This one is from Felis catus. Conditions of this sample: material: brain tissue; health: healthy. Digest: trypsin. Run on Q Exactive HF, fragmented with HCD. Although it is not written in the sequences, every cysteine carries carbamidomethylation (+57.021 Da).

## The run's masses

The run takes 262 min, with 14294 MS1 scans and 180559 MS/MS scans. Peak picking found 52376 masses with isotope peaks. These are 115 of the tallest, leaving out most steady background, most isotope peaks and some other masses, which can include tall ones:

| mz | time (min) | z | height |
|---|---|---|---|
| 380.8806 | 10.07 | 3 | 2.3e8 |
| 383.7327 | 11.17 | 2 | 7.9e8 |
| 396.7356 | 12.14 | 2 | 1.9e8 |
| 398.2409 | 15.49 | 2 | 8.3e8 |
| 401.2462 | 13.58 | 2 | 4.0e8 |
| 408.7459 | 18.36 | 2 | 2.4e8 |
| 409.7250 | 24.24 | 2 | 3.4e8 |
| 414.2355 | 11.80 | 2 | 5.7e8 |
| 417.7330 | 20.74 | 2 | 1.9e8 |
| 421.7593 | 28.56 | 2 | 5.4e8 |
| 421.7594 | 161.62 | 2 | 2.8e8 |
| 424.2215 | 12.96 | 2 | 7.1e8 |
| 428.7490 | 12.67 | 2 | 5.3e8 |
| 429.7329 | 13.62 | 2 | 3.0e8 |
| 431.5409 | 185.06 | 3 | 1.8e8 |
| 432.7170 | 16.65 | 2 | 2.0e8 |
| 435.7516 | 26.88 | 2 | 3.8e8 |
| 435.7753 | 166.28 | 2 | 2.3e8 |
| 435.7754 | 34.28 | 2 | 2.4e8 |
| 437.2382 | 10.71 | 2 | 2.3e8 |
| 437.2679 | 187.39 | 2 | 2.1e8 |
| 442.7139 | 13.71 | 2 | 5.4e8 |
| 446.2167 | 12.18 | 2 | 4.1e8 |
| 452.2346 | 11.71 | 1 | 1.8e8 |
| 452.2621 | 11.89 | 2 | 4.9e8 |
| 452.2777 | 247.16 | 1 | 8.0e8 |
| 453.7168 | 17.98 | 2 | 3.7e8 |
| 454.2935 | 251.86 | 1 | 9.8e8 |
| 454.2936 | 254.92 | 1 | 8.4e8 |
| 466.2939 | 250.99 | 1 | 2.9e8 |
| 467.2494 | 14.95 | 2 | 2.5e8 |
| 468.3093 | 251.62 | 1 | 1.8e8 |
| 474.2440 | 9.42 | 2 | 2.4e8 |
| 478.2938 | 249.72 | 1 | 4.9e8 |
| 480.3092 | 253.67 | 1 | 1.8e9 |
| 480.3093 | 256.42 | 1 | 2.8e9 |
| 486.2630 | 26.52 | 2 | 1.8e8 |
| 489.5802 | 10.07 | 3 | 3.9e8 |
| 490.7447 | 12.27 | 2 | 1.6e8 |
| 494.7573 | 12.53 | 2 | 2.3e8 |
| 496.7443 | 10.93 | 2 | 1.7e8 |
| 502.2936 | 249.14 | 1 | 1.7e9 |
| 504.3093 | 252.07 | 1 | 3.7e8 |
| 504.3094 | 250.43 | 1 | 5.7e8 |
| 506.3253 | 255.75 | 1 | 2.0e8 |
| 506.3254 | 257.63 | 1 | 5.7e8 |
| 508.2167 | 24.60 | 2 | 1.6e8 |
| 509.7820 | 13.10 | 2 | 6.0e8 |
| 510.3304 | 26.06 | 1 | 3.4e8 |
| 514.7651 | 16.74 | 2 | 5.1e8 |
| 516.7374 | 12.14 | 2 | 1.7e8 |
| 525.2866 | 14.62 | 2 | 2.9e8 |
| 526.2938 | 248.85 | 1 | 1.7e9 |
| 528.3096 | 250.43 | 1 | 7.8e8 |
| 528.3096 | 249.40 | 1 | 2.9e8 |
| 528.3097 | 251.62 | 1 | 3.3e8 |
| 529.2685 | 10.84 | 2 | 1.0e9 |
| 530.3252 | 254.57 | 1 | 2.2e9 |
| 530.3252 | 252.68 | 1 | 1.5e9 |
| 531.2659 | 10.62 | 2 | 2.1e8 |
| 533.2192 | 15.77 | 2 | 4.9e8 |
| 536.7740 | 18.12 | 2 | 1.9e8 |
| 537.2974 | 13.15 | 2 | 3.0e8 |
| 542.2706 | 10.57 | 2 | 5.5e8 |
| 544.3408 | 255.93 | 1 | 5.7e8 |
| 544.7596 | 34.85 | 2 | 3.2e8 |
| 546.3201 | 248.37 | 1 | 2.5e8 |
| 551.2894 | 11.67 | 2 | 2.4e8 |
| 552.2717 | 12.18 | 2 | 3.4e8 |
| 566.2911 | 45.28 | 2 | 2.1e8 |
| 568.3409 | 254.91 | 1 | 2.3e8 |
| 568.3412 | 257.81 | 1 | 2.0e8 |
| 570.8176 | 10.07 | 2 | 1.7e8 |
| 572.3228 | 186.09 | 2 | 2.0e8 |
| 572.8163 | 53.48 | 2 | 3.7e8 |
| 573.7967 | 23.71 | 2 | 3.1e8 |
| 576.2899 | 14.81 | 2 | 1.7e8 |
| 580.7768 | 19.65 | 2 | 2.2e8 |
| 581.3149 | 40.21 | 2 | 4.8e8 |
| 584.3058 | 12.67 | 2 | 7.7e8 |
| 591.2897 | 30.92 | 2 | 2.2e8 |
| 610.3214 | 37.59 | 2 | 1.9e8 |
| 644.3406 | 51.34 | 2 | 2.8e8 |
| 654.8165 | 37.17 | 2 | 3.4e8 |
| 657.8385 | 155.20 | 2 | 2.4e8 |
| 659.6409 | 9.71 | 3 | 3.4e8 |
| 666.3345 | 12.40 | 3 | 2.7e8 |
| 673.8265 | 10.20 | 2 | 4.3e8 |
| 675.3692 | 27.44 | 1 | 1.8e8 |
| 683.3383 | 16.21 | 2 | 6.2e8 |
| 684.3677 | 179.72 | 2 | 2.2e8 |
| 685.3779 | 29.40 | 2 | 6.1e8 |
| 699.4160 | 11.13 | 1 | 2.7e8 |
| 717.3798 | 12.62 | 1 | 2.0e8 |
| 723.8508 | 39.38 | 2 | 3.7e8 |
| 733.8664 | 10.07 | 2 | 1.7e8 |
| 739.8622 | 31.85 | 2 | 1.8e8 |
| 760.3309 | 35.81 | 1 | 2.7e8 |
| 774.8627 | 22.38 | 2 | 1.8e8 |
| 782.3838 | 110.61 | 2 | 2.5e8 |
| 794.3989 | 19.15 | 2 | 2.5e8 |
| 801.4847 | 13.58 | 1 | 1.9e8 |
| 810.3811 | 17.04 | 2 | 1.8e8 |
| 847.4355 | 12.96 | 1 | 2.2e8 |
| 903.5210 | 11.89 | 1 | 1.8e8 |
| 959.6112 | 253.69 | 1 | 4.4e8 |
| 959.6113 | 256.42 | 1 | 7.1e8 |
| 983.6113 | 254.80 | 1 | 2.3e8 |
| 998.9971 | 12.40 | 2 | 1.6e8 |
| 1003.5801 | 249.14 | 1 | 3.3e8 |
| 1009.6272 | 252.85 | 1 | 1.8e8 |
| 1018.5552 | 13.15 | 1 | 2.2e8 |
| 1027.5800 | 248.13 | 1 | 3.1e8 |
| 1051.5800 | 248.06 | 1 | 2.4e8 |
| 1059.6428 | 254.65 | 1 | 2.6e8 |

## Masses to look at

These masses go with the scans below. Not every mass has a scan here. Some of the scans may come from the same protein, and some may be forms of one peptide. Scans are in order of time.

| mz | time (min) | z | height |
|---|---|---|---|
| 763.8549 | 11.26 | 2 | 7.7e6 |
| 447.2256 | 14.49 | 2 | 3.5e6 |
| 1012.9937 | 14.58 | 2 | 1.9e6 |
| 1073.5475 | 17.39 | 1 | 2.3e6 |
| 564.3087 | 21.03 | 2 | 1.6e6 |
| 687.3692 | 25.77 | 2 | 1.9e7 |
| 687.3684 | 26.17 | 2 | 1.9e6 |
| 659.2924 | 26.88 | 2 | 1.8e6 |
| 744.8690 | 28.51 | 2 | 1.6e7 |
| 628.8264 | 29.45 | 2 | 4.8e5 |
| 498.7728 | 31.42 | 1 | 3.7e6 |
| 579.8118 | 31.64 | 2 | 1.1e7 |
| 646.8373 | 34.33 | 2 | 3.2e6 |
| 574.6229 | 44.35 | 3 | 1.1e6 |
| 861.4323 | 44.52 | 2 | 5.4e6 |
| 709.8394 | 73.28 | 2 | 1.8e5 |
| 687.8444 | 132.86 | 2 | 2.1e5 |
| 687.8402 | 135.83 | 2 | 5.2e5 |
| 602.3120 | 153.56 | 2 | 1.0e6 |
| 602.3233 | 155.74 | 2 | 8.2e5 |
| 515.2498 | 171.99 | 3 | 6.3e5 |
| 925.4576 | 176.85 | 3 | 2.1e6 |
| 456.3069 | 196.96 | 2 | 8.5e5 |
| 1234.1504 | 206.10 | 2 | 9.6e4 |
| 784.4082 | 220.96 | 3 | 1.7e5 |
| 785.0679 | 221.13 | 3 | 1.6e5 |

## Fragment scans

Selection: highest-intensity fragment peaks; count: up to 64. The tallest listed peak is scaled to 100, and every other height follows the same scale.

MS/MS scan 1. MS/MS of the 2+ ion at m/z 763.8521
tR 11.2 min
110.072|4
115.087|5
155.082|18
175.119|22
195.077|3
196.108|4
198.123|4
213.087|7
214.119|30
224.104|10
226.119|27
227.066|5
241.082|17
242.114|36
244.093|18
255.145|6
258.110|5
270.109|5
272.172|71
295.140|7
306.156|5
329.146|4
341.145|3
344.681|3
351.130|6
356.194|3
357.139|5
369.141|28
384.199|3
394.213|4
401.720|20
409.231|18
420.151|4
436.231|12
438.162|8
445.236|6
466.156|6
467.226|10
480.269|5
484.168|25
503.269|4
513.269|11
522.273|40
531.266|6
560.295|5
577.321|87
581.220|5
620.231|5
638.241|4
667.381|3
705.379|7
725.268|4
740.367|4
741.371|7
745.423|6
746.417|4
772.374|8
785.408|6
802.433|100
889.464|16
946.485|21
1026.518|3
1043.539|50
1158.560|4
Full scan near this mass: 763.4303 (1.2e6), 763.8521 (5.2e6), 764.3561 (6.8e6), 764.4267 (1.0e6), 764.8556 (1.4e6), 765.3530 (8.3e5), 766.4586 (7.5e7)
Sequence: (pyro)-QEQDPGSPQPAHPR
Assignment confidence: almost certain
Competing matches: none
Peak identities:
m/z 110.072: H immonium
m/z 155.082: PG internal
m/z 175.119: y1
m/z 198.123: PQ-CO internal
m/z 213.087: a2
m/z 224.104: PGS-H2O internal
m/z 226.119: PQ internal
m/z 241.082: b2
m/z 242.114: PGS internal
m/z 244.093: QD internal
m/z 255.145: y2-NH3
m/z 258.110: EQ internal
m/z 270.109: DPG internal
m/z 272.172: y2
m/z 306.156: PAH internal
m/z 341.145: a3
m/z 351.130: b3-H2O
m/z 357.139: DPGS internal
m/z 369.141: b3
m/z 401.720: y7++
m/z 409.231: y3
m/z 436.231: y8-H2O++
m/z 445.236: y8++
m/z 466.156: b4-H2O
m/z 467.226: PGSPQ internal
m/z 480.269: y4
m/z 484.168: b4
m/z 513.269: y10-H2O++
m/z 522.273: y10++
m/z 531.266: PQPAH internal
m/z 560.295: y5-NH3
m/z 577.321: y5
m/z 581.220: b5
m/z 620.231: b6-H2O
m/z 638.241: b6
m/z 705.379: y6
m/z 725.268: b7
m/z 785.408: y7-NH3
m/z 802.433: y7
m/z 889.464: y8
m/z 946.485: y9
m/z 1026.518: y10-NH3
m/z 1043.539: y10
m/z 1158.560: y11

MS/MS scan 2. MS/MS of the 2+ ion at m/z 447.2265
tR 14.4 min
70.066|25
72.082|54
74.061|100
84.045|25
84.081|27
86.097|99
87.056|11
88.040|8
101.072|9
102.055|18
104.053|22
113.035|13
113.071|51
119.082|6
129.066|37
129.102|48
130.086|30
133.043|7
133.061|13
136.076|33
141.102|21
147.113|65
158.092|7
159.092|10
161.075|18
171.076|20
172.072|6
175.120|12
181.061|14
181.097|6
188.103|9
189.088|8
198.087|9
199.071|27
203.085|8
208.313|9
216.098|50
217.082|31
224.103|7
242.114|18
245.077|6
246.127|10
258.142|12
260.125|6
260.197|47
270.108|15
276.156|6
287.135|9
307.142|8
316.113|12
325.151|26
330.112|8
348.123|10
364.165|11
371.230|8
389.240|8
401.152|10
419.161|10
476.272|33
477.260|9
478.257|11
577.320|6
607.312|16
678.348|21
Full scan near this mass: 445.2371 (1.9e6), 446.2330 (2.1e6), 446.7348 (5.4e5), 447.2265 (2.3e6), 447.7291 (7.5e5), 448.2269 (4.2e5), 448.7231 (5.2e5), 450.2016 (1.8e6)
Sequence: TNAMSEIK
Assignment confidence: almost certain
Competing matches: none
Peak identities:
m/z 74.061: a1
m/z 84.045: E-H2O immonium
m/z 84.081: K-NH3 immonium
m/z 86.097: L/I immonium
m/z 87.056: N immonium
m/z 102.055: E immonium
m/z 104.053: M immonium
m/z 129.102: y1-H2O
m/z 130.086: y1-NH3
m/z 147.113: y1
m/z 188.103: a2
m/z 189.088: SE-CO internal
m/z 198.087: b2-H2O
m/z 199.071: b2-NH3
m/z 203.085: AM internal
m/z 216.098: b2
m/z 217.082: SE internal
m/z 260.197: y2
m/z 270.108: b3-NH3
m/z 287.135: b3
m/z 330.112: MSE-H2O internal
m/z 348.123: MSE internal
m/z 371.230: y3-H2O
m/z 389.240: y3
m/z 401.152: b4-NH3
m/z 419.161: AMSE internal
m/z 476.272: y4
m/z 607.312: y5
m/z 678.348: y6

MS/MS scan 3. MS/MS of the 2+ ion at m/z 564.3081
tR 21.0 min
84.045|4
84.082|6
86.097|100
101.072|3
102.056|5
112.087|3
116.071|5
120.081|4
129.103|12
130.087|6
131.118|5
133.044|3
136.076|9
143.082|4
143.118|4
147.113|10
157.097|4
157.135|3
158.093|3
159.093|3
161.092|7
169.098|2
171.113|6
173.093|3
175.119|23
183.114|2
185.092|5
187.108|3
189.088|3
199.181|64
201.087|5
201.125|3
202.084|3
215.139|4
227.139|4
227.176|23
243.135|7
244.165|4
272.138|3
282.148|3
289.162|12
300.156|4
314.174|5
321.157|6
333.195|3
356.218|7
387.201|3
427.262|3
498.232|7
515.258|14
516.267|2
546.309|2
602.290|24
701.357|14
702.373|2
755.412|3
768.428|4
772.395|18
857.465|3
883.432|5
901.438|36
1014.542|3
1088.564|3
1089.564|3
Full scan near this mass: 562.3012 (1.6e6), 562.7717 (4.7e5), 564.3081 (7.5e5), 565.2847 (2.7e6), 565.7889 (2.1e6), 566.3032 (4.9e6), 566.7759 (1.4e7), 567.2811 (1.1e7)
Sequence: IIEAVSPENR
Assignment confidence: almost certain
Competing matches: none
Peak identities:
m/z 84.045: E-H2O immonium
m/z 86.097: L/I immonium
m/z 102.056: E immonium
m/z 112.087: R-NH3 immonium
m/z 143.118: AV-CO internal
m/z 157.097: SP-CO internal
m/z 158.093: y1-NH3
m/z 169.098: VS-H2O internal
m/z 171.113: AV internal
m/z 173.093: EA-CO internal
m/z 175.119: y1
m/z 185.092: SP internal
m/z 187.108: VS internal
m/z 199.181: a2
m/z 201.087: EA internal
m/z 215.139: IE-CO internal
m/z 227.176: b2
m/z 243.135: IE internal
m/z 272.138: y2-NH3
m/z 282.148: EAV-H2O internal
m/z 289.162: y2
m/z 300.156: EAV internal
m/z 356.218: b3
m/z 498.232: y4-NH3
m/z 515.258: y4
m/z 602.290: y5
m/z 701.357: y6
m/z 772.395: y7
m/z 883.432: y8-H2O
m/z 901.438: y8

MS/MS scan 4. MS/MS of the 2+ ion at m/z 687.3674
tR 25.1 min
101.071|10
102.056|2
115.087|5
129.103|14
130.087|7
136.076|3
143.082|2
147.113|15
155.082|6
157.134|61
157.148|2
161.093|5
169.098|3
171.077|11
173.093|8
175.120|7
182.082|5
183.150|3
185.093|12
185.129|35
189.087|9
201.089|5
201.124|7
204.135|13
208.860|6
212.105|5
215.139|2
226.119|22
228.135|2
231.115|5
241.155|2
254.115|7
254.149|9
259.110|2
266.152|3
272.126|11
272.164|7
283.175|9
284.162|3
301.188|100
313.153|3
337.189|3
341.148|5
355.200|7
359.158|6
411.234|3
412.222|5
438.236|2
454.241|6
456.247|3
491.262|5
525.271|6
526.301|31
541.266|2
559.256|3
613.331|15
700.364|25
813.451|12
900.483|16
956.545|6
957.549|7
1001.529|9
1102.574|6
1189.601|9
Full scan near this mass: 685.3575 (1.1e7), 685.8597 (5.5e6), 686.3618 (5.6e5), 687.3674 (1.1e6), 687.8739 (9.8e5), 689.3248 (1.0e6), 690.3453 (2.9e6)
Sequence: ALSTTSISSPQPGK
Assignment confidence: almost certain
Competing matches: none
Peak identities:
m/z 101.071: Q immonium
m/z 129.103: y1-H2O
m/z 130.087: y1-NH3
m/z 147.113: y1
m/z 155.082: PG internal
m/z 157.134: a2
m/z 161.093: ST-CO internal
m/z 171.077: ST-H2O internal
m/z 185.093: SP internal
m/z 185.129: b2
m/z 189.087: ST internal
m/z 201.124: LS internal
m/z 204.135: y2
m/z 226.119: PQ internal
m/z 254.115: SSP-H2O internal
m/z 254.149: b3-H2O
m/z 272.126: SSP internal
m/z 272.164: b3
m/z 283.175: y3-H2O
m/z 284.162: y3-NH3
m/z 301.188: y3
m/z 313.153: SPQ internal
m/z 355.200: b4-H2O
m/z 411.234: y4-H2O
m/z 412.222: y4-NH3
m/z 456.247: b5-H2O
m/z 526.301: y5
m/z 613.331: y6
m/z 700.364: y7
m/z 813.451: y8
m/z 900.483: y9
m/z 1001.529: y10
m/z 1102.574: y11
m/z 1189.601: y12

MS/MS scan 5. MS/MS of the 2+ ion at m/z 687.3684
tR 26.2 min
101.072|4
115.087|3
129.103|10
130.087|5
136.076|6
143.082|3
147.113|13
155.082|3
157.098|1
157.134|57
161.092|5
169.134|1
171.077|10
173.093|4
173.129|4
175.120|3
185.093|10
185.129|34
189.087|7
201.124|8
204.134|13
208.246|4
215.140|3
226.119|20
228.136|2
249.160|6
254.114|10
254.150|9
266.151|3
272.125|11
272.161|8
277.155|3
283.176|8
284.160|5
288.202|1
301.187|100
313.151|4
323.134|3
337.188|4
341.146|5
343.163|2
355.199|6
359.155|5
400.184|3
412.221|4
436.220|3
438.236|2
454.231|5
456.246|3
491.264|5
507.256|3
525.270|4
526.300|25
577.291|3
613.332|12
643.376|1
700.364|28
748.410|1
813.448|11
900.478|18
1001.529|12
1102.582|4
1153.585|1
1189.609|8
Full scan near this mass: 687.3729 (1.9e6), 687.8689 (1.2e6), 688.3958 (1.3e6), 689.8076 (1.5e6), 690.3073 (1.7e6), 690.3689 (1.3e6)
Same precursor as scan 4. Shared peaks include that scan's y5, y6, y7, y8, y9, y10, y11 and y12.
Sequence: ALSTTSISSPQPGK
Assignment confidence: almost certain
Competing matches: none
Peak identities:
m/z 101.072: Q immonium
m/z 129.103: y1-H2O
m/z 130.087: y1-NH3
m/z 147.113: y1
m/z 155.082: PG internal
m/z 157.098: SP-CO internal
m/z 157.134: a2
m/z 161.092: ST-CO internal
m/z 171.077: ST-H2O internal
m/z 173.129: LS-CO internal
m/z 185.093: SP internal
m/z 185.129: b2
m/z 189.087: ST internal
m/z 201.124: LS internal
m/z 204.134: y2
m/z 226.119: PQ internal
m/z 254.114: SSP-H2O internal
m/z 254.150: b3-H2O
m/z 272.125: SSP internal
m/z 272.161: b3
m/z 283.176: y3-H2O
m/z 284.160: y3-NH3
m/z 301.187: y3
m/z 313.151: SPQ internal
m/z 355.199: b4-H2O
m/z 400.184: SSPQ internal
m/z 412.221: y4-NH3
m/z 456.246: b5-H2O
m/z 526.300: y5
m/z 613.332: y6
m/z 700.364: y7
m/z 813.448: y8
m/z 900.478: y9
m/z 1001.529: y10
m/z 1102.582: y11
m/z 1153.585: b12-NH3
m/z 1189.609: y12

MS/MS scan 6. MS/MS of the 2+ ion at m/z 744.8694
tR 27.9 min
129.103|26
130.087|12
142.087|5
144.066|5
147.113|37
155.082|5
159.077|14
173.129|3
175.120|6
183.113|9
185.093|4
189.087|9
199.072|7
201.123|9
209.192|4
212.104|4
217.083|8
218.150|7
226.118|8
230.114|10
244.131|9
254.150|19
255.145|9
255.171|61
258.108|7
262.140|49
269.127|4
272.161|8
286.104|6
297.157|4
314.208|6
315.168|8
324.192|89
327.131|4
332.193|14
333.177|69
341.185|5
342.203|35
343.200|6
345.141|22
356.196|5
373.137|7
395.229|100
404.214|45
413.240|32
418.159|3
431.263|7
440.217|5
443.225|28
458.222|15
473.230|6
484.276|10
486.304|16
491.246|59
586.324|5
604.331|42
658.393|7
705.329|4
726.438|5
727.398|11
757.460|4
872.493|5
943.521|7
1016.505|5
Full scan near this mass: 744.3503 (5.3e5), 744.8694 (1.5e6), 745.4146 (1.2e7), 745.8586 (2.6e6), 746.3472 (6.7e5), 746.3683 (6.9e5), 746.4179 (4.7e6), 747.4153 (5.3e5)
Sequence: DTSNQADVNLVNAK
Assignment confidence: highly likely
Competing matches: none
Peak identities:
m/z 129.103: y1-H2O
m/z 130.087: y1-NH3
m/z 147.113: y1
m/z 189.087: a2
m/z 199.072: b2-H2O
m/z 201.123: y2-NH3
m/z 217.083: b2
m/z 218.150: y2
m/z 286.104: b3-H2O
m/z 315.168: y3-NH3
m/z 332.193: y3
m/z 418.159: b4
m/z 431.263: y4
m/z 658.393: y6
m/z 757.460: y7
m/z 872.493: y8
m/z 943.521: y9

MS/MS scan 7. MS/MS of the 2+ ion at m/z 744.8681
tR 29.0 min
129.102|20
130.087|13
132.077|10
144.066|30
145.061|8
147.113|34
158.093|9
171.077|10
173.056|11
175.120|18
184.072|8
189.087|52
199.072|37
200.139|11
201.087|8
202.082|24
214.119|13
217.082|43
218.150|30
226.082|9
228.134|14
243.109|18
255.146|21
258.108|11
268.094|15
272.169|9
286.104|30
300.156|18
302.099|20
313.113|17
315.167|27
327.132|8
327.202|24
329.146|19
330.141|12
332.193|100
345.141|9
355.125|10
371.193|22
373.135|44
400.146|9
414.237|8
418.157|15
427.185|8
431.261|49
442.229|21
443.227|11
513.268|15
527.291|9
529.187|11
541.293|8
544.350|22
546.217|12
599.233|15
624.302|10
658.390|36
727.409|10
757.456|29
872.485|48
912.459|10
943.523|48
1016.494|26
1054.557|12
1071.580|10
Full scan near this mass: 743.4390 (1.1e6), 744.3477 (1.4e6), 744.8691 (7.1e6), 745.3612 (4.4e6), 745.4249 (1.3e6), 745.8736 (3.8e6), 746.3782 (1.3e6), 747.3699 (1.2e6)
Same precursor as scan 6. Recurring here: that scan's y1, y2, y3, y4, y6, y7, y8 and y9.
Sequence: DTSNQADVNLVNAK
Assignment confidence: almost certain
Competing matches: none
Peak identities:
m/z 129.102: y1-H2O
m/z 130.087: y1-NH3
m/z 147.113: y1
m/z 184.072: SN-H2O internal
m/z 189.087: a2
m/z 199.072: b2-H2O
m/z 200.139: y2-H2O
m/z 202.082: SN internal
m/z 214.119: VN internal
m/z 217.082: b2
m/z 218.150: y2
m/z 228.134: NL internal
m/z 243.109: NQ internal
m/z 286.104: b3-H2O
m/z 315.167: y3-NH3
m/z 327.202: VNL internal
m/z 329.146: DVN internal
m/z 330.141: SNQ internal
m/z 332.193: y3
m/z 400.146: b4-H2O
m/z 414.237: y4-NH3
m/z 418.157: b4
m/z 431.261: y4
m/z 442.229: DVNL internal
m/z 527.291: y10-H2O++
m/z 529.187: b5-NH3
m/z 544.350: y5
m/z 546.217: b5
m/z 658.390: y6
m/z 757.456: y7
m/z 872.485: y8
m/z 943.523: y9
m/z 1054.557: y10-NH3
m/z 1071.580: y10

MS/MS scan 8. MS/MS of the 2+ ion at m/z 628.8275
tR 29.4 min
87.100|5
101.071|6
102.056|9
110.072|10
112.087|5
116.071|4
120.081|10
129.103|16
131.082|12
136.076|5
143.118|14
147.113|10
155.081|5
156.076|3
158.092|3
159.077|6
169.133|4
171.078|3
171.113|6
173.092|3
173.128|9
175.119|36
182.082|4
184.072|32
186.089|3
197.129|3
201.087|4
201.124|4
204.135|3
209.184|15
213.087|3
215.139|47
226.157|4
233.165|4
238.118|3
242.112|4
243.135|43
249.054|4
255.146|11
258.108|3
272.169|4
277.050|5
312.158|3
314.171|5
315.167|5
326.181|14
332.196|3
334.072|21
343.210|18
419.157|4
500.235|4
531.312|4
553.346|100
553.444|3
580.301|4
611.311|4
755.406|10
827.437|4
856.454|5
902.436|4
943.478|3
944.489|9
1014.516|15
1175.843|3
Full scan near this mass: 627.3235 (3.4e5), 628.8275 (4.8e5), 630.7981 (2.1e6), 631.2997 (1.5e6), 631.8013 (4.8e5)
Sequence: LEASTSDPLPAR
Assignment confidence: almost certain
Competing matches: none
Peak identities:
m/z 102.056: E immonium
m/z 112.087: R-NH3 immonium
m/z 131.082: AS-CO internal
m/z 158.092: y1-NH3
m/z 159.077: AS internal
m/z 173.092: EA-CO internal
m/z 175.119: y1
m/z 201.087: EA internal
m/z 213.087: DP internal
m/z 215.139: a2
m/z 243.135: b2
m/z 314.171: b3
m/z 326.181: y3-NH3
m/z 343.210: y3
m/z 553.346: y5
m/z 755.406: y7
m/z 856.454: y8
m/z 943.478: y9
m/z 1014.516: y10

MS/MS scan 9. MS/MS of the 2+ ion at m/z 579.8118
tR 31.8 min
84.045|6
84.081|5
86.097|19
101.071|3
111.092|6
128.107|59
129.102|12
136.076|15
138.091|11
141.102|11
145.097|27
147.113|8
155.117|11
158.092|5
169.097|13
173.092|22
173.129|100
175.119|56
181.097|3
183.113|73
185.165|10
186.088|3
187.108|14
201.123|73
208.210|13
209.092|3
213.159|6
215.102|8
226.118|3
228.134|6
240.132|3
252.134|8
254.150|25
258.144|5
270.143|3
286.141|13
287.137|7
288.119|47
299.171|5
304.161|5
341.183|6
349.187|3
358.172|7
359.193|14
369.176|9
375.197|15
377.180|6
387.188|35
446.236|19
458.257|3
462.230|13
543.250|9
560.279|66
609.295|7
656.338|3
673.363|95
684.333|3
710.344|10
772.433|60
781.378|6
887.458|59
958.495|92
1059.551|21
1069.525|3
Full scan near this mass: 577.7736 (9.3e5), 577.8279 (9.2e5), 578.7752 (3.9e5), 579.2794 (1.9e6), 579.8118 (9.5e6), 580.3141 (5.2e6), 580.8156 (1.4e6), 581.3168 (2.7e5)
Sequence: VTADVINAAER
Assignment confidence: almost certain
Competing matches: none
Peak identities:
m/z 84.045: E-H2O immonium
m/z 86.097: L/I immonium
m/z 145.097: TA-CO internal
m/z 158.092: y1-NH3
m/z 173.092: TA internal
m/z 173.129: a2
m/z 175.119: y1
m/z 183.113: b2-H2O
m/z 185.165: VI-CO internal
m/z 186.088: NA internal
m/z 187.108: DV-CO internal
m/z 201.123: b2
m/z 213.159: VI internal
m/z 215.102: DV internal
m/z 228.134: IN internal
m/z 254.150: b3-H2O
m/z 286.141: ADV internal
m/z 287.137: y2-NH3
m/z 288.119: TAD internal
m/z 299.171: INA internal
m/z 304.161: y2
m/z 358.172: y3-NH3
m/z 359.193: a4
m/z 369.176: b4-H2O
m/z 375.197: y3
m/z 387.188: b4
m/z 446.236: y4
m/z 543.250: y5-NH3
m/z 560.279: y5
m/z 656.338: y6-NH3
m/z 673.363: y6
m/z 772.433: y7
m/z 887.458: y8
m/z 958.495: y9
m/z 1059.551: y10

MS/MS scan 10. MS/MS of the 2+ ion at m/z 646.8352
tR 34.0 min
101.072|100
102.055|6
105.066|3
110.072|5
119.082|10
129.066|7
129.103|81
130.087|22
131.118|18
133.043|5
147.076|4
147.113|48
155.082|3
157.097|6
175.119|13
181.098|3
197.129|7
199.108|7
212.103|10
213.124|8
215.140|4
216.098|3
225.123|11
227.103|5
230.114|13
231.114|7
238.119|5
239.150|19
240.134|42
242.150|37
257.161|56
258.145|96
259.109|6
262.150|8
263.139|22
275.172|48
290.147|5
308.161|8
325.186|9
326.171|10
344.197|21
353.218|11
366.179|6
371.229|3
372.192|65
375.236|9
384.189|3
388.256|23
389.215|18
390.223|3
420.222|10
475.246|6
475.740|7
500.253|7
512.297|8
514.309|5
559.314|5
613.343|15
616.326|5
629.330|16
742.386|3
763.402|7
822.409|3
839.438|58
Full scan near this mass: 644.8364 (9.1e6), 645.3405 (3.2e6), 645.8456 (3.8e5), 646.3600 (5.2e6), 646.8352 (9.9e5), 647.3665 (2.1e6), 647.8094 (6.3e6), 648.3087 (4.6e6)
Sequence: (pyro)-QLTQPETHLSR
Assignment confidence: almost certain
Competing matches: none
Peak identities:
m/z 101.072: Q immonium
m/z 102.055: E immonium
m/z 110.072: H immonium
m/z 175.119: y1
m/z 197.129: a2
m/z 225.123: b2
m/z 262.150: y2
m/z 308.161: b3-H2O
m/z 326.171: b3
m/z 375.236: y3
m/z 420.222: y7++
m/z 475.246: y8-H2O++
m/z 475.740: y8-NH3++
m/z 512.297: y4
m/z 613.343: y5
m/z 742.386: y6
m/z 822.409: y7-NH3
m/z 839.438: y7

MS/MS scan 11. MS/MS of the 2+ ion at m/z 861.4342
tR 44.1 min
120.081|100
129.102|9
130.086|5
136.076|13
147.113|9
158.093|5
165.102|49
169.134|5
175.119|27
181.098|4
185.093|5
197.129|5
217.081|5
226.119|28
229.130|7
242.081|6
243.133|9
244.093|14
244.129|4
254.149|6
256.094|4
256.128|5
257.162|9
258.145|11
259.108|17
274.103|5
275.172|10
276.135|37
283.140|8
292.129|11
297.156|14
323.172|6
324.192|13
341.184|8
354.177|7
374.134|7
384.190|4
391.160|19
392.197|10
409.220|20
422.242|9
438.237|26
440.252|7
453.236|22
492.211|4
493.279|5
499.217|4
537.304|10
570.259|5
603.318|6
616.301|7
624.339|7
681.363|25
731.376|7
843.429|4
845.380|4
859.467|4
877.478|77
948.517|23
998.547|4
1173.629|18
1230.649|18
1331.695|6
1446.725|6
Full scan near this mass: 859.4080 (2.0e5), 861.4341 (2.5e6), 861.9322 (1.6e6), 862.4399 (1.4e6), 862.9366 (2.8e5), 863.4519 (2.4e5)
Sequence: FQDTGPQAPVGSVYQK
Assignment confidence: almost certain
Competing matches: none
Peak identities:
m/z 120.081: F immonium
m/z 129.102: y1-H2O
m/z 130.086: y1-NH3
m/z 136.076: Y immonium
m/z 147.113: y1
m/z 169.134: PV-CO internal
m/z 197.129: PV internal
m/z 217.081: DT internal
m/z 226.119: PQ internal
m/z 244.093: QD internal
m/z 244.129: VGS internal
m/z 254.149: PVG internal
m/z 256.094: DTG-H2O internal
m/z 256.128: TGP internal
m/z 257.162: y2-H2O
m/z 258.145: y2-NH3
m/z 259.108: b2-NH3
m/z 274.103: DTG internal
m/z 275.172: y2
m/z 276.135: b2
m/z 283.140: GPQ internal
m/z 292.129: YQ internal
m/z 297.156: PQA internal
m/z 341.184: PVGS internal
m/z 354.177: GPQA internal
m/z 374.134: b3-NH3
m/z 384.190: TGPQ internal
m/z 391.160: b3
m/z 438.237: y3
m/z 440.252: PVGSV internal
m/z 492.211: b4
m/z 493.279: PQAPV internal
m/z 537.304: y4
m/z 603.318: PVGSVY internal
m/z 624.339: y5
m/z 681.363: y6
m/z 845.380: b8
m/z 859.467: y8-H2O
m/z 877.478: y8
m/z 948.517: y9
m/z 1173.629: y11
m/z 1230.649: y12
m/z 1331.695: y13
m/z 1446.725: y14

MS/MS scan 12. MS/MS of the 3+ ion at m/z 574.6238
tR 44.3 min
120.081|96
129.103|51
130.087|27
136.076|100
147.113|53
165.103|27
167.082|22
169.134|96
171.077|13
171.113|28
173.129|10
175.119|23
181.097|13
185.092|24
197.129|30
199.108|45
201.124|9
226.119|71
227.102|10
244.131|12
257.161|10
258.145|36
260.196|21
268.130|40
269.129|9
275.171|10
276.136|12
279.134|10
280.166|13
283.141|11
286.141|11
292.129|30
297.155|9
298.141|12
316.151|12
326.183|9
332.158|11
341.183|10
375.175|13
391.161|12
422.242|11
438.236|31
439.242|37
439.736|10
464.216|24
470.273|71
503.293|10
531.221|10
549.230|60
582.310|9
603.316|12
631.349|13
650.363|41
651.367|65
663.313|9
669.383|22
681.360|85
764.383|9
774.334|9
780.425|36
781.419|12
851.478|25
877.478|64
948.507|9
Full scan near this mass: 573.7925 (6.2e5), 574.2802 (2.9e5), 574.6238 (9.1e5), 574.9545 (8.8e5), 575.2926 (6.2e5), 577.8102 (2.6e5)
The same neutral mass as scan 11, at another charge and at about the same time. Recurring here: that scan's b2, b3, y1, y2, y3, y6, y8 and y9.
Sequence: FQDTGPQAPVGSVYQK
Assignment confidence: almost certain
Competing matches: none
Peak identities:
m/z 120.081: F immonium
m/z 129.103: y1-H2O
m/z 130.087: y1-NH3
m/z 136.076: Y immonium
m/z 147.113: y1
m/z 226.119: VGS-H2O internal
m/z 244.131: VGS internal
m/z 257.161: y2-H2O
m/z 258.145: y2-NH3
m/z 275.171: y2
m/z 276.136: b2
m/z 283.141: GPQ internal
m/z 297.155: PQA internal
m/z 341.183: y6++
m/z 391.161: b3
m/z 438.236: y3
m/z 439.242: y8++
m/z 531.221: b5-H2O
m/z 549.230: b5
m/z 603.316: PVGSVY internal
m/z 681.360: y6
m/z 774.334: b7
m/z 780.425: y7
m/z 877.478: y8
m/z 948.507: y9

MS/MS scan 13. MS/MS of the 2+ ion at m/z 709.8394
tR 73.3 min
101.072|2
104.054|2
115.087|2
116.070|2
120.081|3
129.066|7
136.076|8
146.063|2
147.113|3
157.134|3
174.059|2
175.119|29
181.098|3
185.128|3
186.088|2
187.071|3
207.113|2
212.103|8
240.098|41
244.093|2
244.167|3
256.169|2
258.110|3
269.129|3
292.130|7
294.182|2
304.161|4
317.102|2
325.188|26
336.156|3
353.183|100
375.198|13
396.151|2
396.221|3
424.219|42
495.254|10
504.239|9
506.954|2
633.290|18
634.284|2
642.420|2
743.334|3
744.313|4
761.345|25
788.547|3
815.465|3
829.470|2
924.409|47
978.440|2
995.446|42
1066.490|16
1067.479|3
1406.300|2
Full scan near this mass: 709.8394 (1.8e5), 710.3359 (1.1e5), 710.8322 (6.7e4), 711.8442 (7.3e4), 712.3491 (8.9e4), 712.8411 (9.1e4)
Sequence: (pyro)-QQLAAYQEEAER
Assignment confidence: almost certain
Competing matches: none
Peak identities:
m/z 101.072: Q immonium
m/z 136.076: Y immonium
m/z 157.134: LA-CO internal
m/z 175.119: y1
m/z 185.128: LA internal
m/z 212.103: a2
m/z 240.098: b2
m/z 258.110: QE internal
m/z 292.130: YQ internal
m/z 304.161: y2
m/z 325.188: a3
m/z 336.156: b3-NH3
m/z 353.183: b3
m/z 375.198: y3
m/z 424.219: b4
m/z 495.254: b5
m/z 504.239: y4
m/z 633.290: y5
m/z 743.334: y6-H2O
m/z 744.313: y6-NH3
m/z 761.345: y6
m/z 924.409: y7
m/z 995.446: y8
m/z 1066.490: y9

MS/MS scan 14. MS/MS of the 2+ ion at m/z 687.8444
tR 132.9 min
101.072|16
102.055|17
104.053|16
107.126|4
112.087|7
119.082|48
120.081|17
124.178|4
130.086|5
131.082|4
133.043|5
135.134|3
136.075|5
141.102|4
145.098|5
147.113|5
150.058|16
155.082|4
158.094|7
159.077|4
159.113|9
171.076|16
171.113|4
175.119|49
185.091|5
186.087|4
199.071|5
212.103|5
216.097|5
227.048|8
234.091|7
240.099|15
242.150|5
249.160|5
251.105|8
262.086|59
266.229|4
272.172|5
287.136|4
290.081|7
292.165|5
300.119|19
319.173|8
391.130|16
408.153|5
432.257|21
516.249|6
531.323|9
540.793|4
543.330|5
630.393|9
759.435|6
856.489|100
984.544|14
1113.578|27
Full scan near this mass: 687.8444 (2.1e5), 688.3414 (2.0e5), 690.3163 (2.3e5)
Sequence: TCEQPEVVLGSR
Assignment confidence: almost certain
Competing matches: none
Peak identities:
m/z 101.072: Q immonium
m/z 102.055: E immonium
m/z 112.087: R-NH3 immonium
m/z 133.043: C(cam) immonium
m/z 158.094: y1-NH3
m/z 171.113: LG internal
m/z 175.119: y1
m/z 234.091: a2
m/z 262.086: b2
m/z 290.081: CE internal
m/z 319.173: y3
m/z 391.130: b3
m/z 432.257: y4
m/z 531.323: y5
m/z 630.393: y6
m/z 759.435: y7
m/z 856.489: y8
m/z 984.544: y9
m/z 1113.578: y10

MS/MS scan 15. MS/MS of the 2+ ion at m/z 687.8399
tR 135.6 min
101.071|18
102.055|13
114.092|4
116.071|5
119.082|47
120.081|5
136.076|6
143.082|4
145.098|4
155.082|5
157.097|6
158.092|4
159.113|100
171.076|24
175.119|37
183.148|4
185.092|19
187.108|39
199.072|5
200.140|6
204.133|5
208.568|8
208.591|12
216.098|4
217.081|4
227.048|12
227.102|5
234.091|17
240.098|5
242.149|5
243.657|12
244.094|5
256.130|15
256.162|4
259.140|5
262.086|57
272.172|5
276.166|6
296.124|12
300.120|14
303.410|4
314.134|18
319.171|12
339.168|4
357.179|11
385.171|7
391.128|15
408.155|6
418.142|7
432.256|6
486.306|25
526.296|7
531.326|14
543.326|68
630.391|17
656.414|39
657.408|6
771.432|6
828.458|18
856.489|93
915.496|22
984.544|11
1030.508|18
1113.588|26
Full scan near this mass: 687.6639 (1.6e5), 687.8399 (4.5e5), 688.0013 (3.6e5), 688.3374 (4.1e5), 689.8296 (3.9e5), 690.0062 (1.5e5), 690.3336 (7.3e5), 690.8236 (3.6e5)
The same precursor as scan 14, but 3 min later. Shared peaks include scan 14's y1, y3, y4, y5, y6, y8, y9 and y10.
Sequence: TCEQPEVVLGSR
Assignment confidence: almost certain
Competing matches: none
Peak identities:
m/z 101.071: Q immonium
m/z 102.055: E immonium
m/z 158.092: y1-NH3
m/z 175.119: y1
m/z 234.091: a2
m/z 262.086: b2
m/z 319.171: y3
m/z 391.128: b3
m/z 418.142: CEQ internal
m/z 432.256: y4
m/z 531.326: y5
m/z 630.391: y6
m/z 856.489: y8
m/z 984.544: y9
m/z 1113.588: y10
Likely co-fragmented peptide: SVSTPSEAGSQDSGDLGPLTR (3+, m/z 687.66): b2 187.108, y2 276.166, y4 486.306, y5 543.326, y7 771.432, y8 828.458

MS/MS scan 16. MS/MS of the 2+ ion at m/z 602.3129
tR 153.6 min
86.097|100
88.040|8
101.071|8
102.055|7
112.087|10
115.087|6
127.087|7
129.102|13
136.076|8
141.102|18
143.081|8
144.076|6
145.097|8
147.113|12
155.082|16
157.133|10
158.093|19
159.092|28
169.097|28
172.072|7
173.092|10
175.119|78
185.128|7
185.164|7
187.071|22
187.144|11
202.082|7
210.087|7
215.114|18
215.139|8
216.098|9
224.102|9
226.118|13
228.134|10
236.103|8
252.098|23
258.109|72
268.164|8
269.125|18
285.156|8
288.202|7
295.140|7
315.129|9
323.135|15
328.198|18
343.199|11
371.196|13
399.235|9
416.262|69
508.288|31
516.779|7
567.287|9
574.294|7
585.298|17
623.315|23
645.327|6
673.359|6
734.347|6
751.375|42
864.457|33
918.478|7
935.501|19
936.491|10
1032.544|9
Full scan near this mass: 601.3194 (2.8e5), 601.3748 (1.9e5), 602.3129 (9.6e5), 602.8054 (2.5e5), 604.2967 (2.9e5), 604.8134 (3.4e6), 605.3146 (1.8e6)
Sequence: NGPALQDAYVR
Assignment confidence: almost certain
Competing matches: none
Peak identities:
m/z 86.097: L/I immonium
m/z 88.040: D immonium
m/z 101.071: Q immonium
m/z 112.087: R-NH3 immonium
m/z 127.087: GP-CO internal
m/z 136.076: Y immonium
m/z 141.102: PA-CO internal
m/z 144.076: a2
m/z 155.082: GP internal
m/z 157.133: AL-CO internal
m/z 158.093: y1-NH3
m/z 169.097: PA internal
m/z 172.072: b2
m/z 175.119: y1
m/z 185.128: AL internal
m/z 187.071: DA internal
m/z 226.118: GPA internal
m/z 252.098: b3-NH3
m/z 269.125: b3
m/z 315.129: QDA internal
m/z 323.135: b4-NH3
m/z 508.288: y4
m/z 516.779: y9++
m/z 623.315: y5
m/z 734.347: y6-NH3
m/z 751.375: y6
m/z 864.457: y7
m/z 918.478: y8-NH3
m/z 935.501: y8
m/z 1032.544: y9

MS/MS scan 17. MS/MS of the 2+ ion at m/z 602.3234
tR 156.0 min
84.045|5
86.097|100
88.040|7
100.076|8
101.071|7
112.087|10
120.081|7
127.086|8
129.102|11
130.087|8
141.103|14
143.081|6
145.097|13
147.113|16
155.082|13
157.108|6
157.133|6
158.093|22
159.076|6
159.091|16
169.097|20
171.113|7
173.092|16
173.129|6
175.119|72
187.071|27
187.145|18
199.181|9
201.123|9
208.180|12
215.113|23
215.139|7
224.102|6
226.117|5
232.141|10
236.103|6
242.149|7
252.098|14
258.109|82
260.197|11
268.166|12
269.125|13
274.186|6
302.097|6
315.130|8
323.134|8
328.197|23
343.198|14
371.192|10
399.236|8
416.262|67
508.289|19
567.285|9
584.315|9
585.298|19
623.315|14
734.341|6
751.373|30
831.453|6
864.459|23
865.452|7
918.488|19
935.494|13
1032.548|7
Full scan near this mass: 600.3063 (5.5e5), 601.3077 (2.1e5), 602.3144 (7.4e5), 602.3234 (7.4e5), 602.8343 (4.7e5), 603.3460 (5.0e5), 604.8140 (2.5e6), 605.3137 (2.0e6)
The same precursor as scan 16, but 2 min later. Shared peaks include scan 16's b3, y1, y4, y5, y6, y7, y8 and y9.
Sequence: NGPALQDAYVR
Assignment confidence: highly likely
Competing matches: none
Peak identities:
m/z 84.045: Q-NH3 immonium
m/z 86.097: L/I immonium
m/z 88.040: D immonium
m/z 101.071: Q immonium
m/z 112.087: R-NH3 immonium
m/z 157.108: y1-H2O
m/z 158.093: y1-NH3
m/z 175.119: y1
m/z 226.117: GPA internal
m/z 252.098: b3-NH3
m/z 269.125: b3
m/z 274.186: y2
m/z 315.130: QDA internal
m/z 323.134: b4-NH3
m/z 508.289: y4
m/z 623.315: y5
m/z 734.341: y6-NH3
m/z 751.373: y6
m/z 864.459: y7
m/z 935.494: y8
m/z 1032.548: y9

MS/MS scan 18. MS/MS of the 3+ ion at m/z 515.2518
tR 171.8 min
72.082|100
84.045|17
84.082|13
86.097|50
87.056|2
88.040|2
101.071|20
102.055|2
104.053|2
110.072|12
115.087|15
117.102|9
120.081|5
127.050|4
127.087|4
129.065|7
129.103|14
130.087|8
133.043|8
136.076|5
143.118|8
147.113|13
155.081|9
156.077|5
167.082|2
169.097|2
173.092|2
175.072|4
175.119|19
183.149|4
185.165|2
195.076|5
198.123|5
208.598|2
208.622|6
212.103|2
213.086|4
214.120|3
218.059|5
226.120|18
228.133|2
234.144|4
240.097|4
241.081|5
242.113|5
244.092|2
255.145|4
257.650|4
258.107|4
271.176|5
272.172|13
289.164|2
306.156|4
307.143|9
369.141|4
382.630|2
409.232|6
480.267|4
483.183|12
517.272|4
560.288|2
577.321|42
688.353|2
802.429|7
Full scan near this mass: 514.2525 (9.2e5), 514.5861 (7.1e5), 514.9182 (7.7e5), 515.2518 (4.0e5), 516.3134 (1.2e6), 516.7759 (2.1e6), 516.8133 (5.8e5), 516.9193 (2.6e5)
Compared with scan 1, the neutral mass is about 17.04 Da heavier. The peaks in common include that scan's y1, y2, y3, y4, y5 and y7.
Sequence: QEQDPGSPQPAHPR
Assignment confidence: almost certain
Competing matches: none
Peak identities:
m/z 84.045: E-H2O immonium
m/z 88.040: D immonium
m/z 101.071: a1
m/z 102.055: E immonium
m/z 110.072: H immonium
m/z 175.119: y1
m/z 240.097: b2-H2O
m/z 241.081: b2-NH3
m/z 242.113: PGS internal
m/z 255.145: y2-NH3
m/z 258.107: b2
m/z 272.172: y2
m/z 289.164: y5++
m/z 306.156: PAH internal
m/z 369.141: b3-NH3
m/z 409.232: y3
m/z 480.267: y4
m/z 483.183: b4-H2O
m/z 577.321: y5
m/z 688.353: y6-NH3
m/z 802.429: y7

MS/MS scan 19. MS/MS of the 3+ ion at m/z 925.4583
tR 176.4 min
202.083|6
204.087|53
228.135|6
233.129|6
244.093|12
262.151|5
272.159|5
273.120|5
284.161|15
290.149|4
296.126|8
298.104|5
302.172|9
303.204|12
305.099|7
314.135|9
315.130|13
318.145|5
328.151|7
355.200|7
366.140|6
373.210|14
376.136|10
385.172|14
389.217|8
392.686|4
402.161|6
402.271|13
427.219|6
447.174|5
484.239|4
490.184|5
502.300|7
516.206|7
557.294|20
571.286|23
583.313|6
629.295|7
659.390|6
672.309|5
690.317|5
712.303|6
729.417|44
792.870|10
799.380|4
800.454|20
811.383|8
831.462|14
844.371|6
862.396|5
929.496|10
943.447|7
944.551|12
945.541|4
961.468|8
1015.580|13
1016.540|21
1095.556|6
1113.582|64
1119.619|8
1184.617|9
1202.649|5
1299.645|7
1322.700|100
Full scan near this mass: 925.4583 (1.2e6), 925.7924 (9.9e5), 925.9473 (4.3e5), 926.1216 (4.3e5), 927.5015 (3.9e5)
Sequence: none found
Some peaks fit a peptide that may have been co-isolated: GDGPYSLTAVINSAQDAPSEAPTEVGVK (3+, m/z 925.13): y3 303.204, y4 402.271, y7 729.417, y8 800.454, b9 862.396, y9 929.496, b10 961.468, y11 1113.582, y12 1184.617, y13 1299.645

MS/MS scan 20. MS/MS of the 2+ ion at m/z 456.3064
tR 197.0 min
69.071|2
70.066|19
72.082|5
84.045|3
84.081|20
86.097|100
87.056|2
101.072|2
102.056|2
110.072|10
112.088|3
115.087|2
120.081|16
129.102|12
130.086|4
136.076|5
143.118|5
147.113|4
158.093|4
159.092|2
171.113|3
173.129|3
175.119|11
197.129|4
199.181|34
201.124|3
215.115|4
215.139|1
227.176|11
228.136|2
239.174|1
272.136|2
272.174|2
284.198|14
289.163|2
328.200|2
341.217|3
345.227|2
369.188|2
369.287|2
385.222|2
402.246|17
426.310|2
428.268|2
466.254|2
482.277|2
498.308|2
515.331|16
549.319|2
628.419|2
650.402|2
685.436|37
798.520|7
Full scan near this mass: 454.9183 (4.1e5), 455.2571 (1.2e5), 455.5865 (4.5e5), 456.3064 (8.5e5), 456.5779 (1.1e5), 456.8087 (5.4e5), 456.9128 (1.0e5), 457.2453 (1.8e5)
Sequence: ILGILGLGR
Assignment confidence: almost certain
Competing matches: none
Peak identities:
m/z 86.097: L/I immonium
m/z 112.088: R-NH3 immonium
m/z 143.118: LG-CO internal
m/z 158.093: y1-NH3
m/z 171.113: LG internal
m/z 175.119: y1
m/z 199.181: a2
m/z 215.115: y2-NH3
m/z 227.176: b2
m/z 228.136: GLG internal
m/z 284.198: b3
m/z 328.200: y3-NH3
m/z 341.217: GILG internal
m/z 345.227: y3
m/z 385.222: y4-NH3
m/z 402.246: y4
m/z 498.308: y5-NH3
m/z 515.331: y5
m/z 628.419: y6
m/z 685.436: y7
m/z 798.520: y8

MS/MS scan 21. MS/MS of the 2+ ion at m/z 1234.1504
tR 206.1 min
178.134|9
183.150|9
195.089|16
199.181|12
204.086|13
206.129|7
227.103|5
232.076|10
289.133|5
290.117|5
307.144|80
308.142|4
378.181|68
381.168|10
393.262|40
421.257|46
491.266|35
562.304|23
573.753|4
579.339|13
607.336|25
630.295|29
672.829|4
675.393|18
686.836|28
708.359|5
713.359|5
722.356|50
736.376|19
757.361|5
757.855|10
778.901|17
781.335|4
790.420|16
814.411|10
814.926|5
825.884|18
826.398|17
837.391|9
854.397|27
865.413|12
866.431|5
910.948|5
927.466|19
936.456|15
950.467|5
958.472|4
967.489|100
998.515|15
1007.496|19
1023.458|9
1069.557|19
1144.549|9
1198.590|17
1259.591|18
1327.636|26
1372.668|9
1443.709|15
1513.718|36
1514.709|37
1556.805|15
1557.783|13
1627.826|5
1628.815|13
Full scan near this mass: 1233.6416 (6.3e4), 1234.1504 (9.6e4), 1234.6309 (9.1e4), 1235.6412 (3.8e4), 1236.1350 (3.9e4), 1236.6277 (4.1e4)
Sequence: unknown

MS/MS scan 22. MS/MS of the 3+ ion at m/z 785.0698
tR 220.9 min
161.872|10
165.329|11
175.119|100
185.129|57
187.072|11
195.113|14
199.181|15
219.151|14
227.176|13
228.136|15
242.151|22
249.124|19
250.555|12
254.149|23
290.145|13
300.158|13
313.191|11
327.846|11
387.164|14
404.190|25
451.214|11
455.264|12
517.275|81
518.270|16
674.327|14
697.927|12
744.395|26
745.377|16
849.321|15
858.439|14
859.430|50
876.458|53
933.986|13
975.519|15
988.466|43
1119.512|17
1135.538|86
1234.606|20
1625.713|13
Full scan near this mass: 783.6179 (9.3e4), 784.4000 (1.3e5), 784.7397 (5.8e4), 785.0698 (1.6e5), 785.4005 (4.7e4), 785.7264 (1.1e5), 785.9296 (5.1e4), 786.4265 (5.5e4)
Sequence: ALEGFSGTLLQVFEDNLLNDR via the M+2 peak
Assignment confidence: highly likely
Competing matches: none
Peak identities:
m/z 175.119: y1
m/z 185.129: b2
m/z 187.072: EG internal
m/z 199.181: LL-CO internal
m/z 227.176: LL internal
m/z 228.136: QV internal
m/z 242.151: LQ internal
m/z 290.145: y2
m/z 300.158: LEG internal
m/z 387.164: y3-NH3
m/z 404.190: y3
m/z 455.264: NLLN internal
m/z 517.275: y4
m/z 518.270: b5
m/z 744.395: y6
m/z 858.439: b9-H2O
m/z 859.430: y7
m/z 876.458: b9
m/z 988.466: y8
m/z 1135.538: y9
m/z 1234.606: y10

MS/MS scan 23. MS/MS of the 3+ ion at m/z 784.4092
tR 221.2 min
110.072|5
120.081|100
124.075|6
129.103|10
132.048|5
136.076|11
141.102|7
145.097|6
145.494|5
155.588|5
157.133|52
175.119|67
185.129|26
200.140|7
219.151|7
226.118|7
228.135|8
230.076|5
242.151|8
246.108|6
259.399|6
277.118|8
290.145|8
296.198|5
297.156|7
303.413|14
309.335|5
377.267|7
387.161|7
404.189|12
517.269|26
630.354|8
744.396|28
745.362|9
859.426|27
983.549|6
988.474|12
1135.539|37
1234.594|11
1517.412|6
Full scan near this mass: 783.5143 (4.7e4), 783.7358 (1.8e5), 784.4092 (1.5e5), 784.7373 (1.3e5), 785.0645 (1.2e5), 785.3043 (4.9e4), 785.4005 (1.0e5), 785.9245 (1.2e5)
Sequence: ALEGFSGTLLQVFEDNLLNDR
Assignment confidence: almost certain
Competing matches: none
Peak identities:
m/z 120.081: F immonium
m/z 157.133: a2
m/z 175.119: y1
m/z 185.129: b2
m/z 200.140: QV-CO internal
m/z 228.135: QV internal
m/z 230.076: DN internal
m/z 242.151: LQ internal
m/z 246.108: SGT internal
m/z 277.118: FE internal
m/z 290.145: y2
m/z 387.161: y3-NH3
m/z 404.189: y3
m/z 517.269: y4
m/z 630.354: y5
m/z 744.396: y6
m/z 745.362: b8-H2O
m/z 859.426: y7
m/z 988.474: y8
m/z 1135.539: y9
m/z 1234.594: y10

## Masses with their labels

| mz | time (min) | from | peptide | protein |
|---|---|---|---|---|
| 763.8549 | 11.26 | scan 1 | (pyro)-QEQDPGSPQPAHPR | Drebrin like (A0ABI7X5Z9) |
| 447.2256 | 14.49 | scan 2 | TNAMSEIK | Drebrin like (A0ABI7X5Z9) |
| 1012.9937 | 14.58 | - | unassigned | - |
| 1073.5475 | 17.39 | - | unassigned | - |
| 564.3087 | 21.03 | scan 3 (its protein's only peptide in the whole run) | IIEAVSPENR | MINDY1 (rests on one peptide) |
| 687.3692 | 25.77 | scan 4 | ALSTTSISSPQPGK | Drebrin like (A0ABI7X5Z9) |
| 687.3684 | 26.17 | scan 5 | ALSTTSISSPQPGK | Drebrin like (A0ABI7X5Z9) |
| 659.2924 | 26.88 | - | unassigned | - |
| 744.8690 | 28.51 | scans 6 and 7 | DTSNQADVNLVNAK | PHGDH |
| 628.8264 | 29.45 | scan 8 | LEASTSDPLPAR | PSD |
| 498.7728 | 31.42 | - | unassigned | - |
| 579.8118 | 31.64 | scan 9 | VTADVINAAER | PHGDH |
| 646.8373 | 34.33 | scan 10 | (pyro)-QLTQPETHLSR | Drebrin like (A0ABI7X5Z9) |
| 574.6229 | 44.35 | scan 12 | FQDTGPQAPVGSVYQK | Drebrin like (A0ABI7X5Z9) |
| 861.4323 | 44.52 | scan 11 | FQDTGPQAPVGSVYQK | Drebrin like (A0ABI7X5Z9) |
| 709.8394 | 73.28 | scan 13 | (pyro)-QQLAAYQEEAER | HOMER1 |
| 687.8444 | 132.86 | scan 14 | TCEQPEVVLGSR | Drebrin like (A0ABI7X5Z9) |
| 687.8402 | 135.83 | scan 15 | TCEQPEVVLGSR | Drebrin like (A0ABI7X5Z9) |
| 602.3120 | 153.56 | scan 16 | NGPALQDAYVR | Drebrin like (A0ABI7X5Z9) |
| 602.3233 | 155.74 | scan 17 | NGPALQDAYVR | Drebrin like (A0ABI7X5Z9) |
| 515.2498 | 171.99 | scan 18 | QEQDPGSPQPAHPR | Drebrin like (A0ABI7X5Z9) |
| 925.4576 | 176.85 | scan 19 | unassigned | - |
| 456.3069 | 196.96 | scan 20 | ILGILGLGR | PHGDH |
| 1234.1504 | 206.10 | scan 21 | unassigned | - |
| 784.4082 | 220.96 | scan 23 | ALEGFSGTLLQVFEDNLLNDR | TBCD |
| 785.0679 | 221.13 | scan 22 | ALEGFSGTLLQVFEDNLLNDR via the M+2 peak | TBCD |

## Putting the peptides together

- Scans 1, 2, 4, 5, 10, 11, 12, 14, 15, 16, 17 and 18: 7 peptides of Drebrin like (A0ABI7X5Z9). These scans cover residues 97-107, 254-277, 342-367, 376-389 and 398-408 of its 536 residues.
- Scans 6, 7, 9 and 20: 3 peptides of D-3-phosphoglycerate dehydrogenase (PHGDH, A0ABI8A0S0). These scans cover residues 59-69, 147-155 and 381-394 of its 533 residues.